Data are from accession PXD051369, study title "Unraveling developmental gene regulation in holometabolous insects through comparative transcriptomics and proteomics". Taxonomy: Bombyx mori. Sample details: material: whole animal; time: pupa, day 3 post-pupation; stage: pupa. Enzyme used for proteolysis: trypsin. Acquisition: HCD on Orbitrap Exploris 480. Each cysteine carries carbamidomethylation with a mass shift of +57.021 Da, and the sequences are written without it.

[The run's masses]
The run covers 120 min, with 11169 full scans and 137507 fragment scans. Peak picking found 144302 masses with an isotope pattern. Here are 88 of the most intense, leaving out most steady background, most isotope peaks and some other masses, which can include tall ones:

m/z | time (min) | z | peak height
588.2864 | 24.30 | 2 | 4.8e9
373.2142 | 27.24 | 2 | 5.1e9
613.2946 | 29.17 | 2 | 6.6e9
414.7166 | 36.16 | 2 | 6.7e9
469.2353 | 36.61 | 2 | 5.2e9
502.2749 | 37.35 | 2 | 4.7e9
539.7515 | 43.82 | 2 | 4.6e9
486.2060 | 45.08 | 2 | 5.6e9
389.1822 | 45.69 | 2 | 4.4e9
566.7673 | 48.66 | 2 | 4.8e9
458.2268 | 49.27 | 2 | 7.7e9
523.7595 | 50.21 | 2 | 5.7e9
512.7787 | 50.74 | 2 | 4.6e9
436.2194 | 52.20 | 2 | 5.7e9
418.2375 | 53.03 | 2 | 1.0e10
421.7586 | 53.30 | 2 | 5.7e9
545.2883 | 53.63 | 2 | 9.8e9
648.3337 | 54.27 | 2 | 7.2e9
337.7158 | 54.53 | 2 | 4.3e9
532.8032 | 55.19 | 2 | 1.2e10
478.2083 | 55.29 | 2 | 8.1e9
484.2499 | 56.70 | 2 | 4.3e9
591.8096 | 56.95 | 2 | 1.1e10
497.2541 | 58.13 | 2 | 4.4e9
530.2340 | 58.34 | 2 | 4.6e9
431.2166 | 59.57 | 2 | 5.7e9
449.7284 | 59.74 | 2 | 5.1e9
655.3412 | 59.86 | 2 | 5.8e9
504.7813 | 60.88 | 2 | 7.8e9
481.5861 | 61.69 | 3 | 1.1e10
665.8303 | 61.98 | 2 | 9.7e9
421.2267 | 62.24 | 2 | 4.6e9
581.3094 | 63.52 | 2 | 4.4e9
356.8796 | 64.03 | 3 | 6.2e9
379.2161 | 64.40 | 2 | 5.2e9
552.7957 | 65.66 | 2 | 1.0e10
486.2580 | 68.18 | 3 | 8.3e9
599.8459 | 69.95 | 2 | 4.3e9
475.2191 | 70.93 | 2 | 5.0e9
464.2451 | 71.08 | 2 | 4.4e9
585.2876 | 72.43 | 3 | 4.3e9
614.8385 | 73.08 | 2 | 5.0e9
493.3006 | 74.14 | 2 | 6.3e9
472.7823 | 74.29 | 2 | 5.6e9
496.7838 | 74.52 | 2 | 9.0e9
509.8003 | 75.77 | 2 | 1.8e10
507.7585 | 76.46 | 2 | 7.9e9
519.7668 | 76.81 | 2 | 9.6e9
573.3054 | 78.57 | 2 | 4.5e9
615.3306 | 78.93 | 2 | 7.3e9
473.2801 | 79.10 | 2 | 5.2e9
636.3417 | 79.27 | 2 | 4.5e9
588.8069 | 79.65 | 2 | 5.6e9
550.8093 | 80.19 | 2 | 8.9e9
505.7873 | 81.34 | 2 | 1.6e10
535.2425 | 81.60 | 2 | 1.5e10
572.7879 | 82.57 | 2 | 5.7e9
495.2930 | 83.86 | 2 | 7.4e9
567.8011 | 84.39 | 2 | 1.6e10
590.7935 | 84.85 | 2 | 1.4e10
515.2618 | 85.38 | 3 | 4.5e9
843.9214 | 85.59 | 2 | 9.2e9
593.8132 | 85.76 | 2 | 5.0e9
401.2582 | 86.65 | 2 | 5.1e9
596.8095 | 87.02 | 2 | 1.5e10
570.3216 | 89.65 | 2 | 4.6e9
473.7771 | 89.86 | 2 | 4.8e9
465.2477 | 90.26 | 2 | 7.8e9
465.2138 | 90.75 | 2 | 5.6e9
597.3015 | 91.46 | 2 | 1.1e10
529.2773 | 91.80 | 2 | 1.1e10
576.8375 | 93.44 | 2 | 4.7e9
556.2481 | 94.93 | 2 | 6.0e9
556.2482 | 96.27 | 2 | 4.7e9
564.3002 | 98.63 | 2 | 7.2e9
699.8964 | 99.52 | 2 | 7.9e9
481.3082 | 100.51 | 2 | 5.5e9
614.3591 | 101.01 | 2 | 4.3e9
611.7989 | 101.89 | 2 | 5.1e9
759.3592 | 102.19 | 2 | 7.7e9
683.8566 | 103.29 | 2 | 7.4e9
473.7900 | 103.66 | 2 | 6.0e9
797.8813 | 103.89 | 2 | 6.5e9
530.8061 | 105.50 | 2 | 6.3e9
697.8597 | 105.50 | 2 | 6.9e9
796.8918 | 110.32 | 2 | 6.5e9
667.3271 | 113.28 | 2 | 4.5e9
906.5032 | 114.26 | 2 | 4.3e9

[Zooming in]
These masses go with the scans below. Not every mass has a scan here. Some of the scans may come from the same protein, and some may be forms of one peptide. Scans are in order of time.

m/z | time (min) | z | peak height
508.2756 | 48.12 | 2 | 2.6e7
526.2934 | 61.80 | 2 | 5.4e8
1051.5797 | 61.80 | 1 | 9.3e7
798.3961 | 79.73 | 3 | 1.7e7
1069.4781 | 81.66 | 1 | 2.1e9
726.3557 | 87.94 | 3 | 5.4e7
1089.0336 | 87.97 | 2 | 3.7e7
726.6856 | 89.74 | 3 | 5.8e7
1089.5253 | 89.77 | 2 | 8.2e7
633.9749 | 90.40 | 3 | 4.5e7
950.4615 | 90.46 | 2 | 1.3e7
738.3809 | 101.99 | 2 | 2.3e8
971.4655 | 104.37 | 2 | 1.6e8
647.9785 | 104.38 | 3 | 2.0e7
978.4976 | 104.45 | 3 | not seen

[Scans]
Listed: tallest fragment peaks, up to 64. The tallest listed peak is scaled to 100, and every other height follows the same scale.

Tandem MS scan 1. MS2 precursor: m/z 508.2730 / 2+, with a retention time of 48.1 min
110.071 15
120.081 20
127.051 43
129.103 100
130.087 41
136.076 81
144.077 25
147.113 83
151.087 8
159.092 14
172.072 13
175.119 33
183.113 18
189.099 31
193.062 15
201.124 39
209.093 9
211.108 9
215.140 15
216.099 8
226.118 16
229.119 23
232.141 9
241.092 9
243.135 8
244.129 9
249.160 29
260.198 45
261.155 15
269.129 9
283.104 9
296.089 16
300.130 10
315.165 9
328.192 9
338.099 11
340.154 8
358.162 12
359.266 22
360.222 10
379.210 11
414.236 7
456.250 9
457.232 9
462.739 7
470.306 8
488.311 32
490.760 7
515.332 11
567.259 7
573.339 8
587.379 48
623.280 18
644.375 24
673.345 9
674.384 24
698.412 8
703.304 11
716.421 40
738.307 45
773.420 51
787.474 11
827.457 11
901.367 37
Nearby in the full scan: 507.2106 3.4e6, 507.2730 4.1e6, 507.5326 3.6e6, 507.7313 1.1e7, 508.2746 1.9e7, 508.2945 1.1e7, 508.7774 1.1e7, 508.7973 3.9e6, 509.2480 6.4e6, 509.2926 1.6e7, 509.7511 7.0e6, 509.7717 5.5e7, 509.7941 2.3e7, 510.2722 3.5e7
Matched peaks: 129.103 y1-H2O; 147.113 y1; 587.379 y5; 260.198 y2; 130.087 y1-NH3; 716.421 y6; 488.311 y4; 144.077 a2; 359.266 y3; 172.072 b2; 358.162 internal-EVE; 827.457 y7-NH3; 300.130 b3; 457.232 internal-EVEV; 283.104 b3-NH3; 698.412 y6-H2O; 340.154 internal-EVE-H2O
Suggested sequence: GNQEVEVLK, firm
Protein: Ommochrome-binding protein-like (A0A8R2QZG2)

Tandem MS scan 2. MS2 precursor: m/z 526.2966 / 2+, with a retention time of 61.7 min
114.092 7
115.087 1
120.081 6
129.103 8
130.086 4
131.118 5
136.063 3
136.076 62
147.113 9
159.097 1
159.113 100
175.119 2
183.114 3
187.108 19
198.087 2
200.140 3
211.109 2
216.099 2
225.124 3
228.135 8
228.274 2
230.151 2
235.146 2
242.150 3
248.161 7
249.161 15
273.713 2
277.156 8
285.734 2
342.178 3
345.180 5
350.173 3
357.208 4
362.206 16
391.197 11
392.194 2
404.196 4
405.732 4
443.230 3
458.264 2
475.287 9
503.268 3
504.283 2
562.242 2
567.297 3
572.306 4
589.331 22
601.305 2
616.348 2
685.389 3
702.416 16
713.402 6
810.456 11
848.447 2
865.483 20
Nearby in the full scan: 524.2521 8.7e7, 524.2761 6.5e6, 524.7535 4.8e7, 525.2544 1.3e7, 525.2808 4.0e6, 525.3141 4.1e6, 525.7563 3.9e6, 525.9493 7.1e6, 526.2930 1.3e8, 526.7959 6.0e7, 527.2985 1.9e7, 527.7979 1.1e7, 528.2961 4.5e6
Matched peaks: 159.113 a2; 136.076 Imm-Y; 589.331 y5; 865.483 y7; 187.108 b2; 702.416 y6; 362.206 y3; 249.161 internal-YL-CO; 391.197 internal-YLN; 475.287 y4; 147.113 y1; 228.135 internal-LN; 277.156 internal-YL; 129.103 y1-H2O; 248.161 y2; 345.180 y3-NH3; 572.306 y5-NH3; 130.086 y1-NH3; 342.178 internal-NLN; 685.389 y6-NH3; 350.173 b3; 200.140 internal-LN-CO; 504.283 internal-YLNL; 458.264 y4-NH3; 230.151 y2-H2O; 848.447 y7-NH3; 198.087 internal-NT-H2O; 216.099 internal-NT
Suggested sequence: SVYLNLNTK, good
Protein: Ommochrome-binding protein-like (A0A8R2QZG2)

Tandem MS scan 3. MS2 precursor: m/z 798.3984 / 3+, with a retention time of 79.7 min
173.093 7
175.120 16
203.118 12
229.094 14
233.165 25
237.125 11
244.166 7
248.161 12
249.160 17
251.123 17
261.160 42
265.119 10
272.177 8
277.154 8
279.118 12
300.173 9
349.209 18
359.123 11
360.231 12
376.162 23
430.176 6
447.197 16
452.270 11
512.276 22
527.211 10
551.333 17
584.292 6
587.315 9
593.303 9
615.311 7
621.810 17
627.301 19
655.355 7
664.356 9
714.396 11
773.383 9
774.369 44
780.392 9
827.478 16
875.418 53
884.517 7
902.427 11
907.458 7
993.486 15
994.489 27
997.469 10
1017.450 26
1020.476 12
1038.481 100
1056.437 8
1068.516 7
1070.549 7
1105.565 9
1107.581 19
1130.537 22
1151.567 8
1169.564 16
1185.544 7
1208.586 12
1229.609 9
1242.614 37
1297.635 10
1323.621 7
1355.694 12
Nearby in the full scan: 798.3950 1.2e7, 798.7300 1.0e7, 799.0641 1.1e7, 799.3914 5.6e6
Matched peaks: 1038.481 y8; 875.418 y7; 774.369 y6; 1242.614 b12; 512.276 y4; 627.301 y5; 349.209 y3; 249.160 internal-YL-CO; 551.333 b5; 621.810 b12++; 827.478 b7; 1355.694 b13; 1020.476 y8-H2O; 1208.586 y10; 248.161 y2; 714.396 b6; 359.123 internal-GGQ(+0.98)D; 237.125 internal-YT-CO; 265.119 internal-YT; 593.303 b11++; 1151.567 y9; 277.154 internal-YL; 1323.621 y11; 584.292 b11-H2O++
Suggested sequence: SKHVVYLGGQ(+0.98)DGIYTFDYTTK, good
Protein: Ommochrome-binding protein-like (A0A8R2QZG2)

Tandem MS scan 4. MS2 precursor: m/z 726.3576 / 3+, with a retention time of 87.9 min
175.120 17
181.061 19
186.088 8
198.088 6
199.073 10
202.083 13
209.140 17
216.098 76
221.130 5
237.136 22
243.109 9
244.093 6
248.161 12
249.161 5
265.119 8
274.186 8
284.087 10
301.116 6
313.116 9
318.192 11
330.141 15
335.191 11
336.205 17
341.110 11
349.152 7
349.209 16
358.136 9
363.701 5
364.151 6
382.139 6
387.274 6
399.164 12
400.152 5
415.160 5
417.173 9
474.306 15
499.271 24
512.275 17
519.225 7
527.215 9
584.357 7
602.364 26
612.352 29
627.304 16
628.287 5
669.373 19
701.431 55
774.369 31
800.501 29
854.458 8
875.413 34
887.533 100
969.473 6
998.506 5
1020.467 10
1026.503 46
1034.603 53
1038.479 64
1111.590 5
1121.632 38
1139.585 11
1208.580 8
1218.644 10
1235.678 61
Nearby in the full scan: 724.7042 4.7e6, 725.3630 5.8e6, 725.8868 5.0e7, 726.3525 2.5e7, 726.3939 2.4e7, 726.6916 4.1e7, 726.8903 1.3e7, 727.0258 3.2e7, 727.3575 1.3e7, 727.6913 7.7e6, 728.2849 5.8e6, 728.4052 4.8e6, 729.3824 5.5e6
Relative to scan 3, this peptide measures about 216.12 Da lighter. Recurring here: scan 3's y2, y3, y4, y5, y6, y7, y8 and y10. Moved by the same mass: scan 3's b12 to 1026.503 (b10 here), b13 to 1139.585 (b11 here).
Matched peaks: 1038.479 y8; 1026.503 b10; 875.413 y7; 774.369 y6; 612.352 b5; 499.271 b4; 237.136 b2; 669.373 b6; 336.205 b3; 209.140 a2; 512.275 y4; 349.209 y3; 627.304 y5; 248.161 y2; 318.192 b3-H2O; 335.191 b6++; 1139.585 b11; 1020.467 y8-H2O; 243.109 internal-GGQ; 358.136 internal-GGQD; 527.215 internal-YTFD; 1208.580 y10; 854.458 b8; 584.357 a5; 969.473 b9; 301.116 internal-GQD; 364.151 internal-TFD; 1111.590 a11; 998.506 a10; 363.701 b7++
Suggested sequence: HVVYLGGQDGIYTFDYTTK, firm
Protein: Ommochrome-binding protein-like (A0A8R2QZG2)
Probable co-eluting peptide: SQNSFSVVQSIVR, charge 2, m/z 725.89; its peaks: 175.120 y1; 216.098 b2; 274.186 y2; 330.141 b3; 387.274 y3; 417.173 b4; 474.306 y4; 602.364 y5; 701.431 y6; 800.501 y7; 887.533 y8; 1034.603 y9; 1121.632 y10; 1235.678 y11

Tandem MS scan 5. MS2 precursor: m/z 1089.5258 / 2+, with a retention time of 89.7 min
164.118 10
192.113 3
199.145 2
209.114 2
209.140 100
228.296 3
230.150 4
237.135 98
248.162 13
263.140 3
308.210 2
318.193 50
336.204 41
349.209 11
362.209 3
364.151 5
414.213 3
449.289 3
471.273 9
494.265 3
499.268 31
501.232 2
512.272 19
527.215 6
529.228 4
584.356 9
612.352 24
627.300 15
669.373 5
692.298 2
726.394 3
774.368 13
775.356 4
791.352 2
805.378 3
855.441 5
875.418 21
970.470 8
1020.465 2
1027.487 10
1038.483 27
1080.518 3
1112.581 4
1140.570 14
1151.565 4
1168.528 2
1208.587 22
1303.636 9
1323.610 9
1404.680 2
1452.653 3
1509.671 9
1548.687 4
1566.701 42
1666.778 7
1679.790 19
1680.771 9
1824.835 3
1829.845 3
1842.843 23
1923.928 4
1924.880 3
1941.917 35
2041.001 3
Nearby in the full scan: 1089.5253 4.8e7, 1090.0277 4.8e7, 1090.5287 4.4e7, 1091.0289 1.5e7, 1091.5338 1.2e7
Relative to scan 4, this peptide measures about 0.99 Da heavier. Recurring here: scan 4's y2, y3, y4, y5, y6, y7, y8 and y10. Shifted by that mass: that scan's b8 to 855.441, b9 to 970.470, b10 to 1027.487, b11 to 1140.570.
Matched peaks: 209.140 a2; 237.135 b2; 318.193 b3-H2O; 1566.701 y14; 336.204 b3; 1941.917 y17; 499.268 b4; 1038.483 y8; 612.352 b5; 1842.843 y16; 1208.587 y10; 875.418 y7; 1679.790 y15; 512.272 y4; 627.300 y5; 1140.570 b11; 774.368 y6; 248.162 y2; 349.209 y3; 1027.487 b10; 471.273 a4; 584.356 a5; 1303.636 b12; 1323.610 y11; 1509.671 y13; 970.470 b9; 1666.778 b15; 527.215 internal-YTFD; 669.373 b6; 855.441 b8; 364.151 internal-TFD; 1112.581 a11; 1548.687 y14-H2O; 230.150 y2-H2O; 1151.565 y9; 1452.653 y12; 263.140 internal-VY; 362.209 internal-VVY; 494.265 y4-H2O; 1829.845 b16; 2041.001 y18; 726.394 b7; 1924.880 y17-NH3; 1080.518 p-H2O++; 1824.835 y16-H2O; 199.145 internal-VV; 1404.680 b13; 1020.465 y8-H2O; 308.210 a3
Suggested sequence: HVVYLGGQ(+0.98)DGIYTFDYTTK, firm
Protein: Ommochrome-binding protein-like (A0A8R2QZG2)

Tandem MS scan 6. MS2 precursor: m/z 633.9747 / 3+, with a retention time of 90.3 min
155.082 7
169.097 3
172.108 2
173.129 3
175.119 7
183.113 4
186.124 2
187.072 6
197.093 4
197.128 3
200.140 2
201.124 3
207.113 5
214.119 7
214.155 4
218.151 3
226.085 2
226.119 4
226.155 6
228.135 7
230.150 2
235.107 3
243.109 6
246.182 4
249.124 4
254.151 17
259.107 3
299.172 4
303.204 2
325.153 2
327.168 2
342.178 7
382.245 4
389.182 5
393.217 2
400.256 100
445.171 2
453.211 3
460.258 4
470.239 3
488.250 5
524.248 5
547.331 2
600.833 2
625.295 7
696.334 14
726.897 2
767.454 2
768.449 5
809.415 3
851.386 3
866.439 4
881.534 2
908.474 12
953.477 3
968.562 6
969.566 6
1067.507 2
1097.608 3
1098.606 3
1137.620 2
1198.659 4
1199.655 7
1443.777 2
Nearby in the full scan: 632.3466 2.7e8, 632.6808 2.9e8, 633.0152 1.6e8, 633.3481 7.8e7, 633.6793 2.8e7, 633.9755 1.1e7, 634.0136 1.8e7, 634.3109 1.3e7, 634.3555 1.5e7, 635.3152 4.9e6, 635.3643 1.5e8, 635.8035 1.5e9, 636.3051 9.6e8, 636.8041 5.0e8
Matched peaks: 696.334 y6; 175.119 y1; 625.295 y5; 524.248 y4; 866.439 y8; 249.124 a2; 453.211 y3; 259.107 b2-H2O; 953.477 y9; 809.415 y7; 445.171 b4-H2O; 1067.507 y10
Suggested sequence: EFGEISGINSGIATAYDR, firm
Protein: Ommochrome-binding protein-like (A0A8R2QZG2)

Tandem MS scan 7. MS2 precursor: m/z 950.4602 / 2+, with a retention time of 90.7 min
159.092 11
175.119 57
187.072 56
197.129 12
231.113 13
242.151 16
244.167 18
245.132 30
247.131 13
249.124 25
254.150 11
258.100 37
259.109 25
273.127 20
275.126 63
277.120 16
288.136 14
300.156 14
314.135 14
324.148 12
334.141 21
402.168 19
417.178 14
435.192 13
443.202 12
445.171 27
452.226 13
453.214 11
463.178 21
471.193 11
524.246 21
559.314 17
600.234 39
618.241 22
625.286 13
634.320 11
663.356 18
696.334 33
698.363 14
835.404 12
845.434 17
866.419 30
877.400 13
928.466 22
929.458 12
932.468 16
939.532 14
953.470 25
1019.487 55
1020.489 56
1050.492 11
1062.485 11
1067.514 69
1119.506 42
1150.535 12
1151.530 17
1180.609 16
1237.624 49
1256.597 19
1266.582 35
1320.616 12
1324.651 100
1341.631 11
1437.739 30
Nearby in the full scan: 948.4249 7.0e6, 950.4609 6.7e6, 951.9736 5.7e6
The same neutral mass as scan 6, in a different charge state and at about the same time. Shared peaks include scan 6's y1, y3, y4, y6, y9 and y10.
Matched peaks: 1324.651 y13; 1067.514 y10; 175.119 y1; 1237.624 y12; 696.334 y6; 1437.739 y14; 445.171 b4-H2O; 249.124 a2; 259.109 b2-H2O; 953.470 y9; 334.141 b3; 524.246 y4; 463.178 b4; 242.151 internal-GIA; 1180.609 y11; 277.120 b2; 300.156 internal-GEI; 1050.492 y10-NH3; 453.214 y3
Suggested sequence: EFGEISGINSGIATAYDR, firm
Protein: Ommochrome-binding protein-like (A0A8R2QZG2)
Probable co-eluting peptide: AFSESLFGGQNEGFDAPK, charge 2, m/z 950.94; its peaks: 244.167 y2; 435.192 b4; 634.320 y6; 1062.485 y10; 1119.506 y11; 1266.582 y12

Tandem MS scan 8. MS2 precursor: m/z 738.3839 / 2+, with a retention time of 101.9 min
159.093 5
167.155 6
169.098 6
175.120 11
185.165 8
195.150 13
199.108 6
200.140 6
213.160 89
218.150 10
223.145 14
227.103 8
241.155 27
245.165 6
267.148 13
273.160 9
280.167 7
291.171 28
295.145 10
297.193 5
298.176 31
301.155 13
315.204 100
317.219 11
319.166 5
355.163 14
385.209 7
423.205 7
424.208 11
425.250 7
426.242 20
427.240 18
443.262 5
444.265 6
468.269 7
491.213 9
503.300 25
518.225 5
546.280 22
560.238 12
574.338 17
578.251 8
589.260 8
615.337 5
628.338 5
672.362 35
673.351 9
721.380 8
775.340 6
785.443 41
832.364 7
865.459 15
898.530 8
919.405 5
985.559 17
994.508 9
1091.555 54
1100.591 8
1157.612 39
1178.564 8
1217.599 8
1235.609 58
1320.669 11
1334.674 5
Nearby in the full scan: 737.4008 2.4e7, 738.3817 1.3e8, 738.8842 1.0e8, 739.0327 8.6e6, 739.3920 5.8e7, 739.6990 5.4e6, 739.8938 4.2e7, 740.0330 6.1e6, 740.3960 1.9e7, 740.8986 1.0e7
Matched peaks: nothing assigned
Suggested sequence: no confident match

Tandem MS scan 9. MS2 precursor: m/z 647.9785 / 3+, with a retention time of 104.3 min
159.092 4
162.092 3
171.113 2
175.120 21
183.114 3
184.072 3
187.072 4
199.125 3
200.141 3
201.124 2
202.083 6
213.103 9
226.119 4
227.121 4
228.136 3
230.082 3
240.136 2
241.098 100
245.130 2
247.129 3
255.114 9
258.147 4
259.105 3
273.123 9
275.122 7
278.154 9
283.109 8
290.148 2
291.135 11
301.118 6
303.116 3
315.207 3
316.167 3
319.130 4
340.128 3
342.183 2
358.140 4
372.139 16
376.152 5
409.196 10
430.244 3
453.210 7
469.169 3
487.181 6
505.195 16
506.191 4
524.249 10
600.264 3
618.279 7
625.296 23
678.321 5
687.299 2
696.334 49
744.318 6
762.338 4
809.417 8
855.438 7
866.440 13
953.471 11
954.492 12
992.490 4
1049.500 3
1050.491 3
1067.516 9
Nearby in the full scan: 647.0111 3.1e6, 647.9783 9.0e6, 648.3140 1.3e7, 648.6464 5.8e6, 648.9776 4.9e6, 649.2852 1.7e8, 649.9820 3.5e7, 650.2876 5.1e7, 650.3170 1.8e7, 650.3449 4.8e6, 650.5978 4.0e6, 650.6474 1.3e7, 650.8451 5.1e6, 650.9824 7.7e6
Compared with scan 7, this peptide measures about 42.01 Da heavier. The peaks in common include scan 7's y1, y3, y4, y6, y9 and y10. Moved by the same mass: scan 7's b2 to 319.130, b3 to 376.152, b4 to 505.195.
Matched peaks: 696.334 y6; 625.296 y5; 175.120 y1; 505.195 b4; 866.440 y8; 291.135 a2; 953.471 y9; 524.249 y4; 273.123 y2-NH3; 1067.516 y10; 809.417 y7; 618.279 b5; 453.210 y3; 487.181 b4-H2O; 301.118 b2-H2O; 744.318 b7-H2O; 202.083 internal-NS; 376.152 b3; 678.321 y6-H2O; 187.072 internal-GE; 319.130 b2; 358.140 b3-H2O; 762.338 b7; 258.147 internal-ISG; 1050.491 y10-NH3; 184.072 internal-NS-H2O; 183.114 internal-IS-H2O; 259.105 internal-NSG; 1049.500 y10-H2O; 600.264 b5-H2O; 228.136 internal-IN; 200.141 internal-IN-CO; 171.113 internal-GI; 240.136 internal-ISG-H2O; 201.124 internal-IS; 687.299 b6-H2O; 290.148 y2
Suggested sequence: (+42.01)-EFGEISGINSGIATAYDR, fair
Protein: Ommochrome-binding protein-like (A0A8R2QZG2), if the peptide is right

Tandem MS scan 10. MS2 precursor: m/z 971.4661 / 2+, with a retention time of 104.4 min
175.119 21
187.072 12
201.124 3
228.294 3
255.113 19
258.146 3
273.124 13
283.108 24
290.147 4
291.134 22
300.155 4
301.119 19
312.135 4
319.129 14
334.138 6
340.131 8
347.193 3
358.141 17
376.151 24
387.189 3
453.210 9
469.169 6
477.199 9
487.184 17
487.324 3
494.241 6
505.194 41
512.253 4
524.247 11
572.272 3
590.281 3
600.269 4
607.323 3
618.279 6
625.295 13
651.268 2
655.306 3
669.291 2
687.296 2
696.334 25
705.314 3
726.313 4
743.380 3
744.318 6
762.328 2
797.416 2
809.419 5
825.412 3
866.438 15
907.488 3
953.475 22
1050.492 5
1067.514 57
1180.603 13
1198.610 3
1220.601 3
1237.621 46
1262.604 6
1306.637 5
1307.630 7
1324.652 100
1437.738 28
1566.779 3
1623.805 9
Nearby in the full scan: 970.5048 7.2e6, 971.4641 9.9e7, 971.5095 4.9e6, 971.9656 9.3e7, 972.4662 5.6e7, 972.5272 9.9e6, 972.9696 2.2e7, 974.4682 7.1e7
Against scan 7, the neutral mass is about 42.01 Da heavier. The peaks in common include that scan's y4, y6, y9, y10, y11, y12, y13 and y14. Shifted by that mass: that scan's b2 to 319.129, b3 to 376.151, b4 to 505.194.
Matched peaks: 1324.652 y13; 1067.514 y10; 1237.621 y12; 505.194 b4; 1437.738 y14; 696.334 y6; 376.151 b3; 953.475 y9; 291.134 a2; 175.119 y1; 301.119 b2-H2O; 358.141 b3-H2O; 487.184 b4-H2O; 866.438 y8; 319.129 b2; 1180.603 y11; 273.124 y2-NH3; 625.295 y5; 187.072 internal-GE; 524.247 y4; 453.210 y3; 477.199 a4; 1623.805 y16; 1307.630 y13-NH3; 618.279 b5; 744.318 b7-H2O; 334.138 internal-FGE; 1050.492 y10-NH3; 809.419 y7; 1306.637 y13-H2O; 600.269 b5-H2O; 290.147 y2; 300.155 internal-GEI; 1566.779 y15; 201.124 internal-IS; 258.146 internal-ISG; 1220.601 y12-NH3; 387.189 internal-GEIS; 590.281 a5; 705.314 b6; 762.328 b7; 687.296 b6-H2O
Suggested sequence: (+42.01)-EFGEISGINSGIATAYDR, fair
Protein: Ommochrome-binding protein-like (A0A8R2QZG2), if the peptide is right

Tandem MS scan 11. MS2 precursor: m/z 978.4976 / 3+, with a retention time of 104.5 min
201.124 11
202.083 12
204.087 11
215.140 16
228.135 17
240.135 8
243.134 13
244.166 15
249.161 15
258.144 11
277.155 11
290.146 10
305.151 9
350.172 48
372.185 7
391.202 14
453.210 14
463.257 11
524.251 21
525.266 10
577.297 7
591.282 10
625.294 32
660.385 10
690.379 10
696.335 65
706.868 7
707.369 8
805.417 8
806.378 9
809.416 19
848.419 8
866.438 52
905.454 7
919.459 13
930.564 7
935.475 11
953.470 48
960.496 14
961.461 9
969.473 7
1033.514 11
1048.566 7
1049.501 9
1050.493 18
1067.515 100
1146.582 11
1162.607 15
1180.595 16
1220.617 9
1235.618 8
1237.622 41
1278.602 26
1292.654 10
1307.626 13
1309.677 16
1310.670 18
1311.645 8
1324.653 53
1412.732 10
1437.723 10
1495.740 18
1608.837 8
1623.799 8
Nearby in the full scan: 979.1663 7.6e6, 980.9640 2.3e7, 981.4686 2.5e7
Matched peaks: 1067.515 y10; 696.335 y6; 1324.653 y13; 866.438 y8; 350.172 b3; 953.470 y9; 1237.622 y12; 625.294 y5; 524.251 y4; 809.416 y7; 1310.670 b11 iso1; 1050.493 y10-NH3; 1495.740 b13; 228.135 internal-LN; 1180.595 y11; 215.140 internal-EI-CO; 1309.677 b11; 249.161 internal-YL-CO; 1162.607 b10; 453.210 y3; 1307.626 y13-NH3; 243.134 internal-EI; 202.083 internal-NS; 277.155 internal-YL; 463.257 b4; 258.144 internal-KE; 201.124 internal-IS; 1292.654 b11-NH3; 690.379 b6; 1437.723 y14; 290.146 y2; 1049.501 y10-H2O; 240.135 internal-KE-H2O; 1623.799 y16; 1235.618 y23++; 1608.837 b14; 577.297 b5; 372.185 internal-SGIN
Suggested sequence: SVYLNLNTKEFGEISGINSGIATAYDR via the M+1 peak, firm
Protein: Ommochrome-binding protein-like (A0A8R2QZG2)

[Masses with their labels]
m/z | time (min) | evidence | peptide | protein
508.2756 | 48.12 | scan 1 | GNQEVEVLK | Ommochrome-binding protein-like (A0A8R2QZG2)
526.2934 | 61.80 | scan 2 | SVYLNLNTK | Ommochrome-binding protein-like (A0A8R2QZG2)
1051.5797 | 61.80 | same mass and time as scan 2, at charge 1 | SVYLNLNTK | Ommochrome-binding protein-like (A0A8R2QZG2)
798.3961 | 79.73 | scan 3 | SKHVVYLGGQ(+0.98)DGIYTFDYTTK | Ommochrome-binding protein-like (A0A8R2QZG2)
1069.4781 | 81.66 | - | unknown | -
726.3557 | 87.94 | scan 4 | HVVYLGGQDGIYTFDYTTK | Ommochrome-binding protein-like (A0A8R2QZG2)
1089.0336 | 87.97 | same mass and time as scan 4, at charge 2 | HVVYLGGQDGIYTFDYTTK | Ommochrome-binding protein-like (A0A8R2QZG2)
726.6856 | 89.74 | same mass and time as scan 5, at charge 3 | HVVYLGGQ(+0.98)DGIYTFDYTTK | Ommochrome-binding protein-like (A0A8R2QZG2)
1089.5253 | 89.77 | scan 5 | HVVYLGGQ(+0.98)DGIYTFDYTTK | Ommochrome-binding protein-like (A0A8R2QZG2)
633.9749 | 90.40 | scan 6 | EFGEISGINSGIATAYDR | Ommochrome-binding protein-like (A0A8R2QZG2)
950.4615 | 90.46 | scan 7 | EFGEISGINSGIATAYDR | Ommochrome-binding protein-like (A0A8R2QZG2)
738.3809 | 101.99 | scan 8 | unknown | -
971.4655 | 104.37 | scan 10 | (+42.01)-EFGEISGINSGIATAYDR (uncertain) | Ommochrome-binding protein-like (A0A8R2QZG2), if the peptide is right
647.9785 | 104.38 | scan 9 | (+42.01)-EFGEISGINSGIATAYDR (uncertain) | Ommochrome-binding protein-like (A0A8R2QZG2), if the peptide is right
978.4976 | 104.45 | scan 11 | SVYLNLNTKEFGEISGINSGIATAYDR via the M+1 peak | Ommochrome-binding protein-like (A0A8R2QZG2)

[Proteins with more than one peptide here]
- Scans 1, 2, 3, 4, 5, 6, 7 and 11: 6 peptides of Ommochrome-binding protein-like (A0A8R2QZG2). These scans cover residues 36-44 and 78-125 of its 283 residues. Scans 9 and 10 may belong here too.